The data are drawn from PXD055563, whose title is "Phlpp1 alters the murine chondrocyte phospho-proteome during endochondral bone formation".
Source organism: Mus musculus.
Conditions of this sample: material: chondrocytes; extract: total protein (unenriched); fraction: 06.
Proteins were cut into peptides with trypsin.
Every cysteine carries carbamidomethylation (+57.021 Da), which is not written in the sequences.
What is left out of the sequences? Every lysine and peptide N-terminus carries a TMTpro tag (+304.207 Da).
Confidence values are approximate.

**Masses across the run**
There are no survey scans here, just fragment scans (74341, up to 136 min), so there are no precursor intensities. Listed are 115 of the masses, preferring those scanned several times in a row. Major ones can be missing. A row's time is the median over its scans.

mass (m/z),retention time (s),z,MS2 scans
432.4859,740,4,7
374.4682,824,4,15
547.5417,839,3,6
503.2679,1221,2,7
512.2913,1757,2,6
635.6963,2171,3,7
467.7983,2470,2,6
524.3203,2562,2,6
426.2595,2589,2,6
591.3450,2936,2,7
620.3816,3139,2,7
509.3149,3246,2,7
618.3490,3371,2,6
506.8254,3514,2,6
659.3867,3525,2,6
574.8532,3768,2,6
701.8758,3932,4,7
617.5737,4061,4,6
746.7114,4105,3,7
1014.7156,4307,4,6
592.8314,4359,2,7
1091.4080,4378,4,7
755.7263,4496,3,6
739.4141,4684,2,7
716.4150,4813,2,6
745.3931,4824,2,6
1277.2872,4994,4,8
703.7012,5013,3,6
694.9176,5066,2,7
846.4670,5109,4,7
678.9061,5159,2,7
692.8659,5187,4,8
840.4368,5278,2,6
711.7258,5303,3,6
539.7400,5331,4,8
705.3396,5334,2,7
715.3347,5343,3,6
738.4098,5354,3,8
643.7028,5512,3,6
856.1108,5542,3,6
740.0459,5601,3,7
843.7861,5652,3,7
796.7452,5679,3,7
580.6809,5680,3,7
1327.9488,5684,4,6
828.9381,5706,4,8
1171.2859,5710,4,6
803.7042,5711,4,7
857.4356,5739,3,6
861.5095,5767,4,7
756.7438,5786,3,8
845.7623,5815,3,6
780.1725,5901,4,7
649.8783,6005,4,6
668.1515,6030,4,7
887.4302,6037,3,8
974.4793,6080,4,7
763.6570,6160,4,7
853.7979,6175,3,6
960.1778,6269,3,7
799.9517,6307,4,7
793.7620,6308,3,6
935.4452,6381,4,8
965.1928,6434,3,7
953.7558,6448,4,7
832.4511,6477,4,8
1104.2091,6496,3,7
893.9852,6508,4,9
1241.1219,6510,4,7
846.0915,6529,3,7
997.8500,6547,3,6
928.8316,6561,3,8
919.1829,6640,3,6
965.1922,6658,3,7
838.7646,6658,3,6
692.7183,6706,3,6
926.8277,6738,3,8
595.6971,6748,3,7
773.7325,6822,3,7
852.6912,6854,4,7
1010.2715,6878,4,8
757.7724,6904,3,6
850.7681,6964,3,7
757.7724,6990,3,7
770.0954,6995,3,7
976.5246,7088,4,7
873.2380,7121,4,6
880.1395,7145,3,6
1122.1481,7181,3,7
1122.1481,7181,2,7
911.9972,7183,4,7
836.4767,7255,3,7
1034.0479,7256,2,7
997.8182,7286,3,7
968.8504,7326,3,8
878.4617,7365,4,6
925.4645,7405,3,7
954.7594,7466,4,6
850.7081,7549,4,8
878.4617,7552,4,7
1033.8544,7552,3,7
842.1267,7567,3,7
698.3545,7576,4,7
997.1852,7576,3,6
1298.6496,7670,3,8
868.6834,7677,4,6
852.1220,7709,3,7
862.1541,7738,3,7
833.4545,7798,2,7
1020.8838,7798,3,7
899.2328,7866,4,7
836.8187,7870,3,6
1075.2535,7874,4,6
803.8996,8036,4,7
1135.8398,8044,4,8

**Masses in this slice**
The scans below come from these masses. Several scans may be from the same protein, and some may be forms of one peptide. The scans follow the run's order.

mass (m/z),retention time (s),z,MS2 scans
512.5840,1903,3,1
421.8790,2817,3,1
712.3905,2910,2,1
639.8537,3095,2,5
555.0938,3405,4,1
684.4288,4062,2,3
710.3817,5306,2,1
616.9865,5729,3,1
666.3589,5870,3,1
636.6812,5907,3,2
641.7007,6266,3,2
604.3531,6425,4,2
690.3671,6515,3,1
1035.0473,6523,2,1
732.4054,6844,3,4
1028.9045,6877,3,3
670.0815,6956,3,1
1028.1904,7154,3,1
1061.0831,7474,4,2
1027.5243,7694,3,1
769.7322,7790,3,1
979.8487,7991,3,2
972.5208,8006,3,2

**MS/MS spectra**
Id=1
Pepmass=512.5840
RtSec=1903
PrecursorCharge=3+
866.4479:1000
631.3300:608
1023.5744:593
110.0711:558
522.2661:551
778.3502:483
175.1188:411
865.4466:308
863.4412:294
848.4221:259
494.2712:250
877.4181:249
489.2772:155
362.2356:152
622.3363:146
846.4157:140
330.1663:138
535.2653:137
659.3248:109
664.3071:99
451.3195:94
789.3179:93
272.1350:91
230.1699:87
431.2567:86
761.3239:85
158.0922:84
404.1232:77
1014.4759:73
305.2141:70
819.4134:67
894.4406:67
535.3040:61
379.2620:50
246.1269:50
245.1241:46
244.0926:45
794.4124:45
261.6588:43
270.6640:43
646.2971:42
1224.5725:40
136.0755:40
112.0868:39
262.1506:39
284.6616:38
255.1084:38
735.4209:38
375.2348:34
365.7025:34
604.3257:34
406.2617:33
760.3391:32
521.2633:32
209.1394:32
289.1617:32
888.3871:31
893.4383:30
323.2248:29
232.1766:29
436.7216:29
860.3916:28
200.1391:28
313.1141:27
Interpreted peaks: {"a3": 631.33, "immonium H": 110.07, "b2": 522.27, "y6": 778.35, "y1": 175.12, "a2": 494.27, "y7": 877.42, "b1": 362.24, "b3++": 330.17, "y4": 535.27, "b3": 659.32, "y5": 664.31, "y6-NH3": 761.32, "y1-NH3": 158.09, "NEC internal": 404.12, "y8": 1014.48, "tag ion": 305.21, "y2-NH3": 245.12, "NE internal": 244.09, "y5-H2O": 646.30, "immonium R-NH3": 112.09, "y2": 262.15, "y3": 375.23, "y6-H2O": 760.34, "b5++": 436.72, "y7-NH3": 860.39}
Candidates:
1. GCHVNECLSR | near certain, 99%
From: Prolow-density lipoprotein receptor-related protein 1 (Lrp1, Q91ZX7)

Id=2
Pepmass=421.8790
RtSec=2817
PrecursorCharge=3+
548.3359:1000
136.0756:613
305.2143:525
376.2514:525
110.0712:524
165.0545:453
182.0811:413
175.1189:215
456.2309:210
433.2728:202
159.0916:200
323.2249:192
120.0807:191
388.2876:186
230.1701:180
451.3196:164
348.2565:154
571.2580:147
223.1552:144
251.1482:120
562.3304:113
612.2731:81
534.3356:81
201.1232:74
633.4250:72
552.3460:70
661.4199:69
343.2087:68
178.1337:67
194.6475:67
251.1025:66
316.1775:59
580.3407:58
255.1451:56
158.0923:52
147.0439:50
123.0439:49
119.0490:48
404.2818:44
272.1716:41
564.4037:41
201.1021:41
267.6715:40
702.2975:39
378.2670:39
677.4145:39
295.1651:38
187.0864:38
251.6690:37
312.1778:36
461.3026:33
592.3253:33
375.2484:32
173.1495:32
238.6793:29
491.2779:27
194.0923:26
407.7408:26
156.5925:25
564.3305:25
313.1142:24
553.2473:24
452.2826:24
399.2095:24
Interpreted peaks: {"tag ion": 305.21, "b1": 376.25, "immonium H": 110.07, "y1": 175.12, "y4": 456.23, "immonium W": 159.09, "a1": 348.26, "y5": 571.26, "b2": 562.33, "a2": 534.34, "y1-NH3": 158.09, "y6": 702.30, "y2": 312.18, "y2++": 156.59, "y5-H2O": 553.25, "y3": 399.21}
Candidates:
1. AWMDGSHR | near certain, 99%
From: Prolow-density lipoprotein receptor-related protein 1 (Lrp1, Q91ZX7)

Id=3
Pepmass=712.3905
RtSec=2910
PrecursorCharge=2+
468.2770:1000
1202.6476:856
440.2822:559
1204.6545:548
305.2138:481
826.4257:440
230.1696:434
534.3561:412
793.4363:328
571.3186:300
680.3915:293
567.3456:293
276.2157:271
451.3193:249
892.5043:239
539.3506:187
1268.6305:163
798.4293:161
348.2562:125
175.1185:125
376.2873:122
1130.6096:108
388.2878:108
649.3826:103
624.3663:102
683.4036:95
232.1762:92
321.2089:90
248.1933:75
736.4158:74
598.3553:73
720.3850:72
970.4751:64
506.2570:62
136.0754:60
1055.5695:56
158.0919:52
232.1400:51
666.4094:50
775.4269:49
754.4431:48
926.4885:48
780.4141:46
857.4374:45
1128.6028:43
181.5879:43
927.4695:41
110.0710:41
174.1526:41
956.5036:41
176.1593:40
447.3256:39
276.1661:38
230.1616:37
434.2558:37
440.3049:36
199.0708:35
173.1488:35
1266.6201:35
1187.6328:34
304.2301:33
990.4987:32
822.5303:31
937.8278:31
Interpreted peaks: {"b1": 468.28, "a1": 440.28, "tag ion": 305.21, "b5": 826.43, "y2-CH4SO": 534.36, "y5-CH4SO": 793.44, "parent-CH4SO++": 680.39, "b2": 567.35, "y1": 451.32, "y6-CH4SO": 892.50, "a2": 539.35, "a5": 798.43, "y3-CH4SO": 649.38, "b3": 624.37, "y4-CH4SO": 736.42, "y2": 598.36, "immonium Y": 136.08, "y5": 857.44, "y6": 956.50}
Candidates:
1. YVGSDM[Oxidation]K | near certain, 98%
From: Prolow-density lipoprotein receptor-related protein 1 (Lrp1, Q91ZX7)

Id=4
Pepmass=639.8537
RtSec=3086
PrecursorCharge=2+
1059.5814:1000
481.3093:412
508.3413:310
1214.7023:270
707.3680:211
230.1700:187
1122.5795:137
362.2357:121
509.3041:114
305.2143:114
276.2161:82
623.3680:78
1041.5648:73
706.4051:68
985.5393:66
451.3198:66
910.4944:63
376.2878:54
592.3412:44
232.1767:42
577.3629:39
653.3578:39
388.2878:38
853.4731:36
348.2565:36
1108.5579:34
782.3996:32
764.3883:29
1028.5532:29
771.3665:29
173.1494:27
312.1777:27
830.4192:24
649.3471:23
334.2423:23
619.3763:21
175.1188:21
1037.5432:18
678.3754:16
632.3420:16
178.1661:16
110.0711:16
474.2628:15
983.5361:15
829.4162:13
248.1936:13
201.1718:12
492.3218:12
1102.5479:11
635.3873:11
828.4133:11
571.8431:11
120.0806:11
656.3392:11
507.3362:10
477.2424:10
Interpreted peaks: none made
Candidates: not identified

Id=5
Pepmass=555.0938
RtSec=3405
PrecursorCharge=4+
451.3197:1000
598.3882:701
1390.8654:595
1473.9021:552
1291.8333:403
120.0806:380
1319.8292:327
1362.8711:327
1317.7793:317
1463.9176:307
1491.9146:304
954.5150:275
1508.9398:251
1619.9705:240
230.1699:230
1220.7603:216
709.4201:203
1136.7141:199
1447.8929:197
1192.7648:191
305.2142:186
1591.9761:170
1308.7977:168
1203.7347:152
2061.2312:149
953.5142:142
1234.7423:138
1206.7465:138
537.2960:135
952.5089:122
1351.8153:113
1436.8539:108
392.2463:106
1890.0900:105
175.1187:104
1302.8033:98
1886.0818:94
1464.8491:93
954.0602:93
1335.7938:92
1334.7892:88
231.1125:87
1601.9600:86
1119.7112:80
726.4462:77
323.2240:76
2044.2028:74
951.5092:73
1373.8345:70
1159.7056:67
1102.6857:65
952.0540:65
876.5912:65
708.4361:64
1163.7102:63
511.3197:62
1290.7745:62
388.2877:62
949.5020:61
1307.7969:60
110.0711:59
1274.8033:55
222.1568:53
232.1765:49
Interpreted peaks: {"y1": 451.32, "y2": 598.39, "b7": 1390.87, "b8-H2O": 1473.90, "a6": 1291.83, "immonium F": 120.08, "b6": 1319.83, "a7": 1362.87, "a8": 1463.92, "b8": 1491.91, "b9": 1619.97, "b5": 1220.76, "y3-NH3": 709.42, "a5": 1192.76, "tag ion": 305.21, "a9": 1591.98, "b5-NH3": 1203.73, "b6-NH3": 1302.80, "b9-H2O": 1601.96, "b4": 1119.71, "y3": 726.45, "b7-NH3": 1373.83, "b4-NH3": 1102.69, "b2-NH3": 876.59, "y3-H2O": 708.44}
Candidates:
1. KRPETVATQFK | near certain, 99%
From: Unconventional myosin-Ic (Myo1c, Q9WTI7)

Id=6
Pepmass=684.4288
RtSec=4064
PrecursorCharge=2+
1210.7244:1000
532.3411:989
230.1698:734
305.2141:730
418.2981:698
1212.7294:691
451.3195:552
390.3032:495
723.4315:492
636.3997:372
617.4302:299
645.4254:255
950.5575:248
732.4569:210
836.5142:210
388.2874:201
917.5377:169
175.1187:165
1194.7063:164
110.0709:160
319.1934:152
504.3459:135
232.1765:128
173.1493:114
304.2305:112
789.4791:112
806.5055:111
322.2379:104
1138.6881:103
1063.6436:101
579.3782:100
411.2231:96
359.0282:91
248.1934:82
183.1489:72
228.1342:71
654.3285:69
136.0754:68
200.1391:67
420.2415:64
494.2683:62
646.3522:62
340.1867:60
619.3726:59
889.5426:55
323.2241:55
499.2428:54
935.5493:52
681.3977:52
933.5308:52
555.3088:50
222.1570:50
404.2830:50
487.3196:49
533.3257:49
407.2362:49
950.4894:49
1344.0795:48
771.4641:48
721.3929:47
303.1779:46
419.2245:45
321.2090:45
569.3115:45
Interpreted peaks: {"b2": 532.34, "tag ion": 305.21, "b1": 418.30, "y1": 451.32, "a1": 390.30, "y4": 723.43, "y3": 636.40, "a3": 617.43, "b3": 645.43, "y6": 950.56, "b4": 732.46, "y5": 836.51, "b6": 917.54, "a2": 504.35, "b5": 789.48, "y2": 579.38, "NL internal": 228.13, "NL-CO internal": 200.14, "y3-NH3": 619.37, "a6": 889.54, "y6-NH3": 933.53, "b5-H2O": 771.46}
Candidates:
1. LNLSGQK | likely, 70%
2. INLSGQK | long shot, 30%
Leucine and isoleucine cannot be told apart here.
From: Disks large homolog 5 (Dlg5, E9Q9R9) (or a close relative)

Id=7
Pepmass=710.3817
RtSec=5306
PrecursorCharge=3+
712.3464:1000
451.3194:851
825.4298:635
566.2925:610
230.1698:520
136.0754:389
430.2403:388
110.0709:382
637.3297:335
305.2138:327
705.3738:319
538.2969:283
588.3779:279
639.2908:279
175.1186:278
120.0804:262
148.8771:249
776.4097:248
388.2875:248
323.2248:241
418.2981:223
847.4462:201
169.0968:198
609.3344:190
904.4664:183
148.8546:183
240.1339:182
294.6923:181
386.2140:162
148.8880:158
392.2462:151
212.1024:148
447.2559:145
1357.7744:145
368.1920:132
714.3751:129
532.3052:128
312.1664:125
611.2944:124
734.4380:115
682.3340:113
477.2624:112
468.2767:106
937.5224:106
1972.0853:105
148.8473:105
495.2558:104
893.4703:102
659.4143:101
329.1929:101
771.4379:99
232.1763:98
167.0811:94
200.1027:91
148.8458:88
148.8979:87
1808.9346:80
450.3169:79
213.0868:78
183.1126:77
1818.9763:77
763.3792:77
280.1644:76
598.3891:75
Interpreted peaks: {"b3": 712.35, "y1": 451.32, "b4": 825.43, "immonium Y": 136.08, "immonium H": 110.07, "tag ion": 305.21, "y2": 588.38, "immonium F": 120.08, "b5-H2O": 904.47, "PAA internal": 240.13, "y2++": 294.69, "PAAQ internal": 368.19, "b1": 468.28, "y5": 937.52, "y3": 659.41}
Candidates:
1. YEDIPAAQFMAHK | near certain, 99%
From: Kelch-like ECH-associated protein 1 (Keap1, Q9Z2X8)

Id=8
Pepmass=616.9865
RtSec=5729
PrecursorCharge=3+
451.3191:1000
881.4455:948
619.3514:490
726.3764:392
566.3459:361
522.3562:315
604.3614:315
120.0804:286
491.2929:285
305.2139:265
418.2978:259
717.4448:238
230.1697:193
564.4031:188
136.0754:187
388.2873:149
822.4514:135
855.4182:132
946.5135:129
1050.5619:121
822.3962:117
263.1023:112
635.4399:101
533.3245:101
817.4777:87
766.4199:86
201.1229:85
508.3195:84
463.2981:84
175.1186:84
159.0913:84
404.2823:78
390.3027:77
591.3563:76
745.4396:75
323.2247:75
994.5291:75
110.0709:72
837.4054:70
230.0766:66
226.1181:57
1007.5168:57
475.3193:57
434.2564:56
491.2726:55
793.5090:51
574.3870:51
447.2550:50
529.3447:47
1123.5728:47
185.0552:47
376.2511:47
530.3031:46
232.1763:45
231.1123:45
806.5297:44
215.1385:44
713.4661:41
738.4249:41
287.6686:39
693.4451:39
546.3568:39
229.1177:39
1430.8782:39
Interpreted peaks: {"y1": 451.32, "b4": 881.45, "b2": 619.35, "y3": 726.38, "y2": 566.35, "immonium F": 120.08, "b1": 491.29, "tag ion": 305.21, "y4": 855.42, "FD internal": 263.10, "b3": 766.42, "DI-CO internal": 201.12, "a1": 463.30, "immonium W": 159.09, "a2": 591.36, "b5": 994.53, "y4-H2O": 837.41, "b6": 1123.57, "a3": 738.42, "DI internal": 229.12}
Candidates:
1. WQFDIECDK | near certain, 99%
From: Mitotic spindle assembly checkpoint protein MAD2A (Mad2l1, Q9Z1B5)

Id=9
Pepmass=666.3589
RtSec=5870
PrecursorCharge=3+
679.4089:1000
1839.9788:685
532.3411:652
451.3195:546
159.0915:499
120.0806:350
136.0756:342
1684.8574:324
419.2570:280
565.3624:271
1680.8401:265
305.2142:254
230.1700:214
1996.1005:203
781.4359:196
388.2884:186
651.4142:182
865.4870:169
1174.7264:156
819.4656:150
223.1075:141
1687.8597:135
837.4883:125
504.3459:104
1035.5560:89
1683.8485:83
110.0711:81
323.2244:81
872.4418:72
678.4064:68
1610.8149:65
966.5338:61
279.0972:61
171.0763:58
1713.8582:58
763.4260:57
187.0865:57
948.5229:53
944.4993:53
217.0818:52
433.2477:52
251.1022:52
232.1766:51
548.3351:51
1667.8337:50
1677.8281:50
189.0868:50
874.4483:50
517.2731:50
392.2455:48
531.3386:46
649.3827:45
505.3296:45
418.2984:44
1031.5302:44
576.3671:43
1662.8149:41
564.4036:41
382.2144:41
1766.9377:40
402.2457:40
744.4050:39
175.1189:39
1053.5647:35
Interpreted peaks: {"b3": 679.41, "b2": 532.34, "y1": 451.32, "immonium W": 159.09, "immonium F": 120.08, "immonium Y": 136.08, "b1": 419.26, "y2": 565.36, "tag ion": 305.21, "y4": 781.44, "a3": 651.41, "b4": 865.49, "SY-CO internal": 223.11, "a4": 837.49, "a2": 504.35, "b6-H2O": 1035.56, "b5": 966.53, "YD internal": 279.10, "TS-H2O internal": 171.08, "y4-H2O": 763.43, "b5-H2O": 948.52, "y5": 944.50, "DT internal": 217.08, "SY internal": 251.10, "y2-NH3": 548.34, "TS internal": 189.09, "y3-NH3": 649.38, "y6": 1031.53, "y4-H2O++": 382.21, "b6": 1053.56}
Candidates:
1. NLFWTSYDTNK | near certain, 99%
From: Prolow-density lipoprotein receptor-related protein 1 (Lrp1, Q91ZX7)

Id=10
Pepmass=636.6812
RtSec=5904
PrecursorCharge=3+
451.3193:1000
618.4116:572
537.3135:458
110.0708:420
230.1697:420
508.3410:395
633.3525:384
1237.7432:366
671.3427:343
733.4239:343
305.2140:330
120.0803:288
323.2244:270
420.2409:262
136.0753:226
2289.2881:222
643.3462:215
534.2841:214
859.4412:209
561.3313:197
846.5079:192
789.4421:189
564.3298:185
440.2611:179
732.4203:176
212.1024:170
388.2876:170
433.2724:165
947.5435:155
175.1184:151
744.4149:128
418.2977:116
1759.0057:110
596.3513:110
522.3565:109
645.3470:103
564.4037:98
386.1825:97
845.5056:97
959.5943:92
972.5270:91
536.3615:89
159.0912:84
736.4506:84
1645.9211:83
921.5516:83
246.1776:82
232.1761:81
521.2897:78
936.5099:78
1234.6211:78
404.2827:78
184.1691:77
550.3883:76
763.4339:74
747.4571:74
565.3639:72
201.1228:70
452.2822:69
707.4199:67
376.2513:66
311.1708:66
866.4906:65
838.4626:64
Interpreted peaks: {"immonium H": 110.07, "tag ion": 305.21, "immonium F": 120.08, "immonium Y": 136.08, "y7": 859.44, "b2": 561.33, "b4": 789.44, "b1": 433.27, "y1": 175.12, "y6": 744.41, "y5": 645.35, "y8": 972.53, "b5": 936.51, "y10": 1234.62}
Candidates:
1. QQIDFLDVYHGLR | near certain, 99%
From: LETM1 domain-containing protein 1 (Letmd1, Q924L1)

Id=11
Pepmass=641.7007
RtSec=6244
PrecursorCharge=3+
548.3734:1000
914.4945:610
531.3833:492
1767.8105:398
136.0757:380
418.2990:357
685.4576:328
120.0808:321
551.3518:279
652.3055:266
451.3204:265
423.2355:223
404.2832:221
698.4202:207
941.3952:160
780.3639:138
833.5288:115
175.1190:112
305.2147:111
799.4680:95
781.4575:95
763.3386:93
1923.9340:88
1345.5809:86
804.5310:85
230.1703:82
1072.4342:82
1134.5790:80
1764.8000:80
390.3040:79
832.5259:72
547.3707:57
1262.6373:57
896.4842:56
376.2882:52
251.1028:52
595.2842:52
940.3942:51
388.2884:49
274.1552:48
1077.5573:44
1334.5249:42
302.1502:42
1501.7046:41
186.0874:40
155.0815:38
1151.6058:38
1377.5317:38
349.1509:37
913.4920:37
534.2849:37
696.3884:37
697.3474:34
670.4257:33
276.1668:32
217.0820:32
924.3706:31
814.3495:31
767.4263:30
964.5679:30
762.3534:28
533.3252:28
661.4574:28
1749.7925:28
Interpreted peaks: {"y2": 548.37, "b5": 914.49, "immonium Y": 136.08, "immonium F": 120.08, "b2": 551.35, "y1": 451.32, "b1": 404.28, "b3": 698.42, "tag ion": 305.21, "b4": 799.47, "b4-H2O": 781.46, "b7": 1134.58, "b8": 1262.64, "b5-H2O": 896.48, "a1": 376.29, "b6": 1077.56, "GQ internal": 186.09, "YGQ internal": 349.15, "a3": 670.43, "TD internal": 217.08, "y3": 661.46}
Candidates:
1. VFFTDYGQIPK | near certain, 99%
From: Prolow-density lipoprotein receptor-related protein 1 (Lrp1, Q91ZX7)

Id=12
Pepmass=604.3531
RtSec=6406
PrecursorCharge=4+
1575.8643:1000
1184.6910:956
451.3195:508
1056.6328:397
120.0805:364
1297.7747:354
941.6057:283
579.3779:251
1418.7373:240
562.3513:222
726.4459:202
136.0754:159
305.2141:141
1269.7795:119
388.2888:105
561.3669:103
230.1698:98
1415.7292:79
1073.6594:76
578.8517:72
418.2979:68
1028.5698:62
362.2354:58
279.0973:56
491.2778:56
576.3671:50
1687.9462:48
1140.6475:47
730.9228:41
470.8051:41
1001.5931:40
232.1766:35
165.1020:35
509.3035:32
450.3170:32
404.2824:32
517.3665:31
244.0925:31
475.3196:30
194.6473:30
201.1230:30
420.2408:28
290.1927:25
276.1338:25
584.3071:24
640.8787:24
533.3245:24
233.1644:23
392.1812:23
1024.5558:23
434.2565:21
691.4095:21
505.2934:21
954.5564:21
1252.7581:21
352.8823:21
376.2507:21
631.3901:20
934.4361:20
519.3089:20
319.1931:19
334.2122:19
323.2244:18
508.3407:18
Interpreted peaks: {"b8": 1575.86, "b5": 1184.69, "y1": 451.32, "b4": 1056.63, "immonium F": 120.08, "b6": 1297.77, "b3": 941.61, "y2": 579.38, "y2-NH3": 562.35, "y3": 726.45, "immonium Y": 136.08, "tag ion": 305.21, "a6": 1269.78, "y2-H2O": 561.37, "b1": 362.24, "YD internal": 279.10, "b7++": 730.92, "b2": 509.30, "DQ internal": 244.09, "y2++": 290.19, "FQ internal": 276.13, "b6-NH3++": 640.88, "IYD internal": 392.18, "y5": 954.56}
Candidates:
1. GFKDQIYDIFQK | near certain, 99%
From: Eukaryotic initiation factor 4A-I (Eif4a1, P60843)

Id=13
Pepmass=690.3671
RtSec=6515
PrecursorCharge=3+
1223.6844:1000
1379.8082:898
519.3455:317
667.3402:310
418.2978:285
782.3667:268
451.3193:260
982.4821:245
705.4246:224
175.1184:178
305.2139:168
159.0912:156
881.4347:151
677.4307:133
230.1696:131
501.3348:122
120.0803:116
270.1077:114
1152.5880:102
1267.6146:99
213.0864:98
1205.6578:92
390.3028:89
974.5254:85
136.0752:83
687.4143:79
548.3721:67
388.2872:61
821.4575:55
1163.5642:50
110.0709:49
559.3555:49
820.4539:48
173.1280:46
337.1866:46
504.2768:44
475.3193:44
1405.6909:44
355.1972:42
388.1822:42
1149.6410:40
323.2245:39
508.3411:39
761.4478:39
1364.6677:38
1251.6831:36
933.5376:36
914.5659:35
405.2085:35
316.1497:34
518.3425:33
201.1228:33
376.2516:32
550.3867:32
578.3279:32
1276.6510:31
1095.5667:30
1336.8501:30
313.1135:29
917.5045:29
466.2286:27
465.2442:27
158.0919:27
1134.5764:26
Interpreted peaks: {"b2": 519.35, "y5": 667.34, "b1": 418.30, "y6": 782.37, "y8": 982.48, "b3": 705.42, "y1": 175.12, "tag ion": 305.21, "immonium W": 159.09, "y7": 881.43, "a3": 677.43, "b2-H2O": 501.33, "PN[Deamidated]G internal": 270.11, "y10": 1152.59, "y11": 1267.61, "PN[Deamidated] internal": 213.09, "a1": 390.30, "b6": 974.53, "immonium Y": 136.08, "b3-H2O": 687.41, "TV-CO internal": 173.13, "y4": 504.28, "y3-NH3": 388.18, "y12": 1364.67, "y3": 405.21, "TVD internal": 316.15, "TV internal": 201.12, "y9": 1095.57, "b5": 917.50, "y1-NH3": 158.09, "y10-H2O": 1134.58}
Candidates:
1. ITWPN[Deamidated]GLTVDYVTER | near certain, 99%
From: Prolow-density lipoprotein receptor-related protein 1 (Lrp1, Q91ZX7)

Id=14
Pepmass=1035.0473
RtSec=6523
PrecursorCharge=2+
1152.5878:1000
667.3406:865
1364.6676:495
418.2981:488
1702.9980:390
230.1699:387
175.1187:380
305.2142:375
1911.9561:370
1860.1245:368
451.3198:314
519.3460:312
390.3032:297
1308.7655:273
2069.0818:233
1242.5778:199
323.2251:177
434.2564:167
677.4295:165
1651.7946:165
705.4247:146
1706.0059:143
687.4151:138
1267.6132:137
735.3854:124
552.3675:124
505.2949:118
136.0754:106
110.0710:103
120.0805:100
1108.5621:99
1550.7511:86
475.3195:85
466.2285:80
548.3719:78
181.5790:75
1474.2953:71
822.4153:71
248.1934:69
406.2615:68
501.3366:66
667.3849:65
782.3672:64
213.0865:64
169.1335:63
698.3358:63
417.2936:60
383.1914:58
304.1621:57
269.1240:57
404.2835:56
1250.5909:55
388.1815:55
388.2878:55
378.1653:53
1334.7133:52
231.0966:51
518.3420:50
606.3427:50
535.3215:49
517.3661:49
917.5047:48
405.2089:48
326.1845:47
The same neutral mass as scan 13, in a different charge state and at about the same time. Shared peaks include scan 13's b5, y1, y3, y5, y6, y10, y11 and y12.
Interpreted peaks: {"y10": 1152.59, "y5": 667.34, "y12": 1364.67, "b1": 418.30, "y1": 175.12, "tag ion": 305.21, "b2": 519.35, "a1": 390.30, "parent": 2069.08, "a3": 677.43, "y14": 1651.79, "b3": 705.42, "b3-H2O": 687.42, "y11": 1267.61, "immonium Y": 136.08, "y13": 1550.75, "b2-H2O": 501.34, "y6": 782.37, "PN[Deamidated] internal": 213.09, "PN[Deamidated]GL internal": 383.19, "y2": 304.16, "y11-NH3": 1250.59, "y3-NH3": 388.18, "VDY internal": 378.17, "TE internal": 231.10, "b5": 917.50, "y3": 405.21}
Candidates:
1. ITWPN[Deamidated]GLTVDYVTER | near certain, 99%
From: Prolow-density lipoprotein receptor-related protein 1 (Lrp1, Q91ZX7)

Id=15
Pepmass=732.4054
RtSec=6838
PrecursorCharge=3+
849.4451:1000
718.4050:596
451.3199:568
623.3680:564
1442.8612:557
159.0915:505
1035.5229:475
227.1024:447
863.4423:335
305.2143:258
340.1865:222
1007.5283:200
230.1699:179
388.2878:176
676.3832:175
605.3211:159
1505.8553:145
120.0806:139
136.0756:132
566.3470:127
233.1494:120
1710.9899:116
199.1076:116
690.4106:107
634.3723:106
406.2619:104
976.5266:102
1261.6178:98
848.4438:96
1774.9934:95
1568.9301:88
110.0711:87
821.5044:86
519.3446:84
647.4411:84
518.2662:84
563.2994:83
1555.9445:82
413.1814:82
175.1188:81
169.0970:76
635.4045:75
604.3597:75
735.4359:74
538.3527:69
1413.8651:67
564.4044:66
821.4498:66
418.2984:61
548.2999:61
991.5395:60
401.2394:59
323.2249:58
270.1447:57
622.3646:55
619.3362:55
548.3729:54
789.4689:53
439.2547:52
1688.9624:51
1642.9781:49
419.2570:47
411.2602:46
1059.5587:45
Interpreted peaks: {"b5": 849.45, "b4": 718.41, "y1": 451.32, "y3": 623.37, "immonium W": 159.09, "b6": 1035.52, "PE internal": 227.10, "tag ion": 305.21, "PEL internal": 340.19, "a6": 1007.53, "b3": 605.32, "y2": 566.35, "PE-CO internal": 199.11, "a4": 690.41, "b8": 1261.62, "y5": 821.50, "WPE internal": 413.18, "a5": 821.45, "b2": 548.30, "PELV internal": 439.25, "b1": 419.26, "y5++": 411.26}
Candidates:
1. NEGLMWPELVVGDK | near certain, 99%
From: NudC domain-containing protein 1 (Nudcd1, Q6PIP5)

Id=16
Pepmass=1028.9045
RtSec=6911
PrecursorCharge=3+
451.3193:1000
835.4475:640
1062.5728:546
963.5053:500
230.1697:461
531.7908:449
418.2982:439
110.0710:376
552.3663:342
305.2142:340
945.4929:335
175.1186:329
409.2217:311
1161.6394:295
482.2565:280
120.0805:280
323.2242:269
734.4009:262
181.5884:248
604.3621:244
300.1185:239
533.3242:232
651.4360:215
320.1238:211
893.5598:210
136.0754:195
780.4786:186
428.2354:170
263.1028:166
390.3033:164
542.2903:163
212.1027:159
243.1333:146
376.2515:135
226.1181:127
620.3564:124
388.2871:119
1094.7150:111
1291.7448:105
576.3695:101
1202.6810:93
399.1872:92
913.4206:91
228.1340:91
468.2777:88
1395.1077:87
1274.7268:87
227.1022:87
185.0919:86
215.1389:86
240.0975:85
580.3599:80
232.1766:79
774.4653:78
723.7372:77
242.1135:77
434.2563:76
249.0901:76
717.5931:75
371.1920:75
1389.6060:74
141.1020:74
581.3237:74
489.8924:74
Interpreted peaks: {"y1": 451.32, "b5": 835.45, "b7": 1062.57, "b6": 963.51, "b1": 418.30, "y2": 552.37, "tag ion": 305.21, "b6-H2O": 945.49, "b8": 1161.64, "b4": 734.40, "PSD internal": 300.12, "b2": 533.32, "y3": 651.44, "y5": 893.56, "y4": 780.48, "a1": 390.30, "LE internal": 243.13, "b3": 620.36, "y9": 1291.74, "PSDV internal": 399.19, "QV internal": 228.13, "b9": 1274.73, "PS internal": 185.09, "LE-CO internal": 215.14, "TM[Oxidation] internal": 249.09}
Candidates:
1. LN[Deamidated]SNTQVVLLSATM[Oxidation]PSDVLEVTK | near certain, 98%
From: Eukaryotic initiation factor 4A-I (Eif4a1, P60843)

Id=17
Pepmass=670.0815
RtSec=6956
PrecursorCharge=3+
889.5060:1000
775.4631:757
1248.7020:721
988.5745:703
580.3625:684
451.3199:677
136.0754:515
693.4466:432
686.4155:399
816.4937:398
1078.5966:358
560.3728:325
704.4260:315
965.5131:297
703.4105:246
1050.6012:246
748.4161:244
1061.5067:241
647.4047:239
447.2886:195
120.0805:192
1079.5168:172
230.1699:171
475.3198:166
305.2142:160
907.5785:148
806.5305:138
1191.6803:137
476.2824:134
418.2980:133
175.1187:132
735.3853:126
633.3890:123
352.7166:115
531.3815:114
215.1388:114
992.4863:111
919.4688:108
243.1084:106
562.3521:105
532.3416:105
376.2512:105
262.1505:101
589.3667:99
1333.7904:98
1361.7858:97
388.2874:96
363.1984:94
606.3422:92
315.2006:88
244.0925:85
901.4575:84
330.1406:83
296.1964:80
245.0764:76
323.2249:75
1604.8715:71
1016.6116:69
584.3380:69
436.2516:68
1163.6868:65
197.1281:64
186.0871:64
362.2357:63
Interpreted peaks: {"b7": 889.51, "b6": 775.46, "b8": 988.57, "y2": 580.36, "y1": 451.32, "y3": 693.45, "b5-H2O": 686.42, "b3": 560.37, "b5": 704.43, "b4": 647.40, "b2": 447.29, "tag ion": 305.21, "y5": 907.58, "y4": 806.53, "LT internal": 215.14, "GAN internal": 243.11, "y2-H2O": 562.35, "b1": 376.25, "SGAN internal": 330.14, "LT-H2O internal": 197.13, "AN internal": 186.09}
Candidates:
1. AALSGANVLTLIEK | near certain, 99%
From: Prolow-density lipoprotein receptor-related protein 1 (Lrp1, Q91ZX7)
Probably co-isolated: GLGTDEDSILNLLTSR, 3+, precursor 670.03. Ions: y1 175.12, y2 262.15, y3 363.20, b2 475.32, y4 476.28, b3 532.34, y5 589.37, b4 633.39, y6 703.41, b5 748.42, y7 816.49, b7 992.49, y9 1016.61, b8 1079.52

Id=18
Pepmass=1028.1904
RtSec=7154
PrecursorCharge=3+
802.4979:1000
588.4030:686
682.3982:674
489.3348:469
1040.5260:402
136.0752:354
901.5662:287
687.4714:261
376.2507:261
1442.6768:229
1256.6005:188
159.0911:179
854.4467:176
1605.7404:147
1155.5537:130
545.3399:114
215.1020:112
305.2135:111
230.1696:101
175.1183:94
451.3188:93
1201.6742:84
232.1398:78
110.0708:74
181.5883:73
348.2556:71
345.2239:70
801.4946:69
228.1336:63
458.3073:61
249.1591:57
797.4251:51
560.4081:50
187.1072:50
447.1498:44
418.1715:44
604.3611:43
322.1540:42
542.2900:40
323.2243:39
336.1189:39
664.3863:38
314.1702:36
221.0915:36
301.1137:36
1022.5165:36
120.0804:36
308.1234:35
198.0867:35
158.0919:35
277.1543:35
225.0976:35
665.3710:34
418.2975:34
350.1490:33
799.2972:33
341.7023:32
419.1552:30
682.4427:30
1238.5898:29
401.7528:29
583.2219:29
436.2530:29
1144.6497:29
Interpreted peaks: {"b5": 802.50, "b3": 588.40, "y6": 682.40, "b2": 489.33, "y9": 1040.53, "immonium Y": 136.08, "b6": 901.57, "b4": 687.47, "b1": 376.25, "y12": 1442.68, "y11": 1256.60, "immonium W": 159.09, "y8": 854.45, "y13": 1605.74, "y10": 1155.55, "y5": 545.34, "VD internal": 215.10, "tag ion": 305.21, "y1": 175.12, "b9": 1201.67, "y2": 232.14, "immonium H": 110.07, "a1": 348.26, "y3": 345.22, "VQ internal": 228.13, "y4": 458.31, "YL-CO internal": 249.16, "y7": 797.43, "a3": 560.41, "VD-CO internal": 187.11, "YW-CO internal": 322.15, "N[Deamidated]GY internal": 336.12, "y6-H2O": 664.39, "VVD internal": 314.17, "GY internal": 221.09, "QN[Deamidated]G internal": 301.11, "parent-NH3+++": 1022.52, "y1-NH3": 158.09, "YL internal": 277.15, "HS internal": 225.10, "y6-NH3": 665.37, "YW internal": 350.15, "y6++": 341.70, "y11-H2O": 1238.59, "b8": 1144.65}
Candidates:
1. ALVVDVQN[Deamidated]GYLYWTDWGDHSLIGR | very likely, 85%
From: Prolow-density lipoprotein receptor-related protein 1 (Lrp1, Q91ZX7)

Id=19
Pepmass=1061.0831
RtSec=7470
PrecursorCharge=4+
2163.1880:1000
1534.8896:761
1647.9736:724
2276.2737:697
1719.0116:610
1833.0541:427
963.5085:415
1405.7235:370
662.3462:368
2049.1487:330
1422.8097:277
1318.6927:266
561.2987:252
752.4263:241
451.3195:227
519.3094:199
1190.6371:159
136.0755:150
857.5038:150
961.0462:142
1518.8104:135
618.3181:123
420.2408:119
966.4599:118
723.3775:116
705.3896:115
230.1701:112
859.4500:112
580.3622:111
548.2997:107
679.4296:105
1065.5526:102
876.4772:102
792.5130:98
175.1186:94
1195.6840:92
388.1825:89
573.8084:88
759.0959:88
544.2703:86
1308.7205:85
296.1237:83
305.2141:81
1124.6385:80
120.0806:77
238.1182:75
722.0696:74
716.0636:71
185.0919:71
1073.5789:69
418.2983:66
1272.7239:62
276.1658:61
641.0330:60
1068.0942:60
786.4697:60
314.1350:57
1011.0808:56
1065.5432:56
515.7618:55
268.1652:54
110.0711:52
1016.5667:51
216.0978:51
Interpreted peaks: {"b11": 1534.89, "b12": 1647.97, "b13": 1719.01, "b14": 1833.05, "y9": 963.51, "y14": 1405.72, "y6": 662.35, "y13": 1318.69, "y5": 561.30, "y11": 1190.64, "immonium Y": 136.08, "y15": 1518.81, "b5": 859.45, "b2": 548.30, "y8": 876.48, "y1": 175.12, "y5-NH3": 544.27, "b9": 1308.72, "tag ion": 305.21, "y2": 276.17, "SQ internal": 216.10}
Candidates:
1. NEPVDRPPVLLIANSQNILATYLSGAQVSTITPTSTR | very likely, 90%
From: Prolow-density lipoprotein receptor-related protein 1 (Lrp1, Q91ZX7)

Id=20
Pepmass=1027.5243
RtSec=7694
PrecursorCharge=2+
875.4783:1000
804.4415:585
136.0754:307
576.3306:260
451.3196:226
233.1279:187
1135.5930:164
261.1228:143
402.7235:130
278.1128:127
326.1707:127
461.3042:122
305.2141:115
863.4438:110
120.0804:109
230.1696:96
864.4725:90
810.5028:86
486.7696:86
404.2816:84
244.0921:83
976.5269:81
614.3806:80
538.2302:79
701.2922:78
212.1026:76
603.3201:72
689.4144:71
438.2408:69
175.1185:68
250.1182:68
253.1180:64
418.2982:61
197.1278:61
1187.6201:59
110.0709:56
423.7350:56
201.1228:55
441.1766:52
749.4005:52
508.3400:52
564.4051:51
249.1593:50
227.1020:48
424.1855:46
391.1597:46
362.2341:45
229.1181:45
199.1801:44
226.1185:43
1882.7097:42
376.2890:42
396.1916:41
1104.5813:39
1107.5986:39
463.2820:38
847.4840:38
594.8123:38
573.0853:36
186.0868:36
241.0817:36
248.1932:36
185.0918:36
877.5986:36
Interpreted peaks: {"b6": 875.48, "b5": 804.44, "immonium Y": 136.08, "b3": 576.33, "PY-CO internal": 233.13, "b8": 1135.59, "PY internal": 261.12, "YN internal": 278.11, "b2": 461.30, "tag ion": 305.21, "immonium F": 120.08, "PYYN internal": 538.23, "PYYNY internal": 701.29, "b4": 689.41, "YN-CO internal": 250.12, "y2": 253.12, "IS internal": 201.12, "YYN internal": 441.18, "PYY internal": 424.19, "b1": 362.23, "DL internal": 229.12, "a8": 1107.60, "a6": 847.48}
Candidates:
1. GVDLDAPYYNYIISF | near certain, 99%
From: Prolow-density lipoprotein receptor-related protein 1 (Lrp1, Q91ZX7)

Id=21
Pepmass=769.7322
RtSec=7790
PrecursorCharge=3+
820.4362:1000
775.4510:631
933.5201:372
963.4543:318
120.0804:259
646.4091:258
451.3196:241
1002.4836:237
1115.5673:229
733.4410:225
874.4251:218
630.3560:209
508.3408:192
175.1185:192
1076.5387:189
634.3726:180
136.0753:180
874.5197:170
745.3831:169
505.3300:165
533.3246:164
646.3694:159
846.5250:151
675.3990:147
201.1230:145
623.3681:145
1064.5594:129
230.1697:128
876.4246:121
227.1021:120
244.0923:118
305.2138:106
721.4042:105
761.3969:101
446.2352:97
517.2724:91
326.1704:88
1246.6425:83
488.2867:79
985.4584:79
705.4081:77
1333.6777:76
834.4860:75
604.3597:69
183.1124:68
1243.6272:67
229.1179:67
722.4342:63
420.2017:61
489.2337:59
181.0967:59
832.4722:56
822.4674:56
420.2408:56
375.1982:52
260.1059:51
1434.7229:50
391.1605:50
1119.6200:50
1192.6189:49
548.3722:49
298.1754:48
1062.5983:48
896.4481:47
Interpreted peaks: {"b5": 820.44, "b6": 933.52, "y9": 1002.48, "y10": 1115.57, "y8": 874.43, "y6": 630.36, "y1": 175.12, "b3": 634.37, "y7": 745.38, "b2": 505.33, "b7": 1064.56, "tag ion": 305.21, "y4": 446.24, "y5": 517.27, "y9-NH3": 985.46, "b4": 705.41, "y11": 1243.63, "y3": 375.20, "b8": 1192.62}
Candidates:
1. SLEADLMQLQEDLAAAER | near certain, 99%
From: Myosin-11 (Myh11, O08638)

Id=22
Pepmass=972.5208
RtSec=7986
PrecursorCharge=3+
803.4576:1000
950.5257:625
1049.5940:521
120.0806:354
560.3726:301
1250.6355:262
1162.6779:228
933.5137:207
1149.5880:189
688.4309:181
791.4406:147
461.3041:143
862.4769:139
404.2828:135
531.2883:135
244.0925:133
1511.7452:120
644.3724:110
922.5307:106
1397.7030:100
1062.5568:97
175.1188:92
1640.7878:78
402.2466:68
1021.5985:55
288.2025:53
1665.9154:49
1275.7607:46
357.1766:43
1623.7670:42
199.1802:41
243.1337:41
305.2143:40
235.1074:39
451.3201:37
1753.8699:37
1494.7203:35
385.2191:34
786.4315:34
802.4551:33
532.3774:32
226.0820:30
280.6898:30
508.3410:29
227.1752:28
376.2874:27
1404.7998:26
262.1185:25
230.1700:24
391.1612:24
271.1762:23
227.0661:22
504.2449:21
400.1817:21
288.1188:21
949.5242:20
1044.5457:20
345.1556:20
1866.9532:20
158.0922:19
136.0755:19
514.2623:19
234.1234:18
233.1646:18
Interpreted peaks: {"b5": 803.46, "b6": 950.53, "b7": 1049.59, "immonium F": 120.08, "b3": 560.37, "y11": 1250.64, "b8": 1162.68, "y8": 933.51, "y10": 1149.59, "b4": 688.43, "y6": 791.44, "b2": 461.30, "y7": 862.48, "b1": 404.28, "y4": 531.29, "QD internal": 244.09, "y13": 1511.75, "y5": 644.37, "a6": 922.53, "y12": 1397.70, "y9": 1062.56, "y1": 175.12, "y14": 1640.79, "y3": 402.25, "a7": 1021.60, "y2": 288.20, "b12": 1665.92, "b9": 1275.76, "LEN internal": 357.18, "y14-NH3": 1623.77, "LL-CO internal": 199.18, "LE internal": 243.13, "tag ion": 305.21, "y15": 1753.87, "y13-NH3": 1494.72, "y3-NH3": 385.22, "b5-NH3": 786.43, "a3": 532.38, "LL internal": 227.18, "a1": 376.29, "b10": 1404.80, "NF internal": 262.12, "QDF internal": 391.16, "y2-NH3": 271.18, "LENF internal": 504.24, "GVQD internal": 400.18, "SEA internal": 288.12, "y9-H2O": 1044.55, "y16": 1866.95, "y1-NH3": 158.09, "y4-NH3": 514.26, "NF-CO internal": 234.12}
Candidates:
1. VGVQDFVLLENFTSEAAFIENLR | near certain, 99%
From: Unconventional myosin-Ic (Myo1c, Q9WTI7)

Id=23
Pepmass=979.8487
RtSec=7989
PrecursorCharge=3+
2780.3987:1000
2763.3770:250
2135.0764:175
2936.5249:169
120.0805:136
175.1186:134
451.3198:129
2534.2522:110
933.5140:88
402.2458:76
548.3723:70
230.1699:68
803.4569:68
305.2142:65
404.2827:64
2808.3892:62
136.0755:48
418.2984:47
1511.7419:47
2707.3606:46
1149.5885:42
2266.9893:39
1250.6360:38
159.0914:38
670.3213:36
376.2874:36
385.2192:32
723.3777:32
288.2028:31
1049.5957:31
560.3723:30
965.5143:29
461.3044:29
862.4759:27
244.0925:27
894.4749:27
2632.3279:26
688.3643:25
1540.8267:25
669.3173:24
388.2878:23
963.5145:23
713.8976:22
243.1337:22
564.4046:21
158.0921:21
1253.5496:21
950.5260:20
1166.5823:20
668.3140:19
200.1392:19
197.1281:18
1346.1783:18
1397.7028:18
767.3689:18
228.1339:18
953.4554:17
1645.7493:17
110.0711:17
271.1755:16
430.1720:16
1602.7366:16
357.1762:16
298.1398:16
Against scan 22, the neutral mass is about 21.98 Da heavier. Recurring here: that scan's y2, y3, y7, y8, y10, y11, y12 and y13.
Interpreted peaks: {"y18": 2135.08, "immonium F": 120.08, "y1": 175.12, "y22": 2534.25, "y8": 933.51, "y3": 402.25, "b5": 803.46, "tag ion": 305.21, "b1": 404.28, "y13": 1511.74, "y10": 1149.59, "y11": 1250.64, "a1": 376.29, "y3-NH3": 385.22, "y2": 288.20, "b7": 1049.60, "b3": 560.37, "b2": 461.30, "y7": 862.48, "QD internal": 244.09, "b21-H2O": 2632.33, "b11": 1540.83, "IE internal": 243.13, "y1-NH3": 158.09, "b6": 950.53, "VQ-CO internal": 200.14, "y12": 1397.70, "VQ internal": 228.13, "y14-NH3": 1645.75, "y2-NH3": 271.18, "IEN internal": 357.18}
Candidates:
1. VGVQDFVLLENFTSEAAFIENLR plus a sodium ion in place of a proton (+21.982 Da), site not determined | very likely, 90%
From: Unconventional myosin-Ic (Myo1c, Q9WTI7)

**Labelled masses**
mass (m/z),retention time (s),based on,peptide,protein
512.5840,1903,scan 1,GCHVNECLSR,Lrp1
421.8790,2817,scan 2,AWMDGSHR,Lrp1
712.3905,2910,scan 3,YVGSDM[Oxidation]K,Lrp1
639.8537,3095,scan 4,no label,-
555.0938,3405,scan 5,KRPETVATQFK,Myo1c
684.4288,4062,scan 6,LNLSGQK (I or L uncertain),Dlg5 (or a close relative)
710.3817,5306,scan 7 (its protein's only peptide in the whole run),YEDIPAAQFMAHK,Keap1 (rests on one peptide)
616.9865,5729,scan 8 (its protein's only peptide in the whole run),WQFDIECDK,Mad2l1 (rests on one peptide)
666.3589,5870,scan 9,NLFWTSYDTNK,Lrp1
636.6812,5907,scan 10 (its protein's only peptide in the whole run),QQIDFLDVYHGLR,Letmd1 (rests on one peptide)
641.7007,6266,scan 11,VFFTDYGQIPK,Lrp1
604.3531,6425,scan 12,GFKDQIYDIFQK,Eif4a1
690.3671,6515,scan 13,ITWPN[Deamidated]GLTVDYVTER,Lrp1
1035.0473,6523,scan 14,ITWPN[Deamidated]GLTVDYVTER,Lrp1
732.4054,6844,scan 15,NEGLMWPELVVGDK,Nudcd1
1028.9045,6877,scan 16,LN[Deamidated]SNTQVVLLSATM[Oxidation]PSDVLEVTK,Eif4a1
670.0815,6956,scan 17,AALSGANVLTLIEK,Lrp1
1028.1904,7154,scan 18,ALVVDVQN[Deamidated]GYLYWTDWGDHSLIGR,Lrp1
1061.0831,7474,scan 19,NEPVDRPPVLLIANSQNILATYLSGAQVSTITPTSTR,Lrp1
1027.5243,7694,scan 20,GVDLDAPYYNYIISF,Lrp1
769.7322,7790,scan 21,SLEADLMQLQEDLAAAER,Myh11
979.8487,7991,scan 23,"VGVQDFVLLENFTSEAAFIENLR, carrying a sodium ion in place of a proton (+21.982 Da) at an undetermined site",Myo1c
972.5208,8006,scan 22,VGVQDFVLLENFTSEAAFIENLR,Myo1c

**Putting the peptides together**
- Scans 1, 2, 3, 9, 11, 13, 14, 17, 18, 19 and 20: 10 peptides of Prolow-density lipoprotein receptor-related protein 1 (Lrp1, Q91ZX7). These scans cover residues 193-229, 338-348, 683-690, 1596-1610, 1672-1682, 2362-2375, 2449-2455, 2939-2948, 3150-3173 and 3189-3203 of its 4545 residues.
- Scans 5, 22 and 23: 2 peptides of Unconventional myosin-Ic (Myo1c, Q9WTI7). These scans cover residues 46-68 and 595-605 of its 1063 residues.
- Scans 12 and 16: 2 peptides of Eukaryotic initiation factor 4A-I (Eif4a1, P60843). These scans cover residues 191-225 of its 406 residues.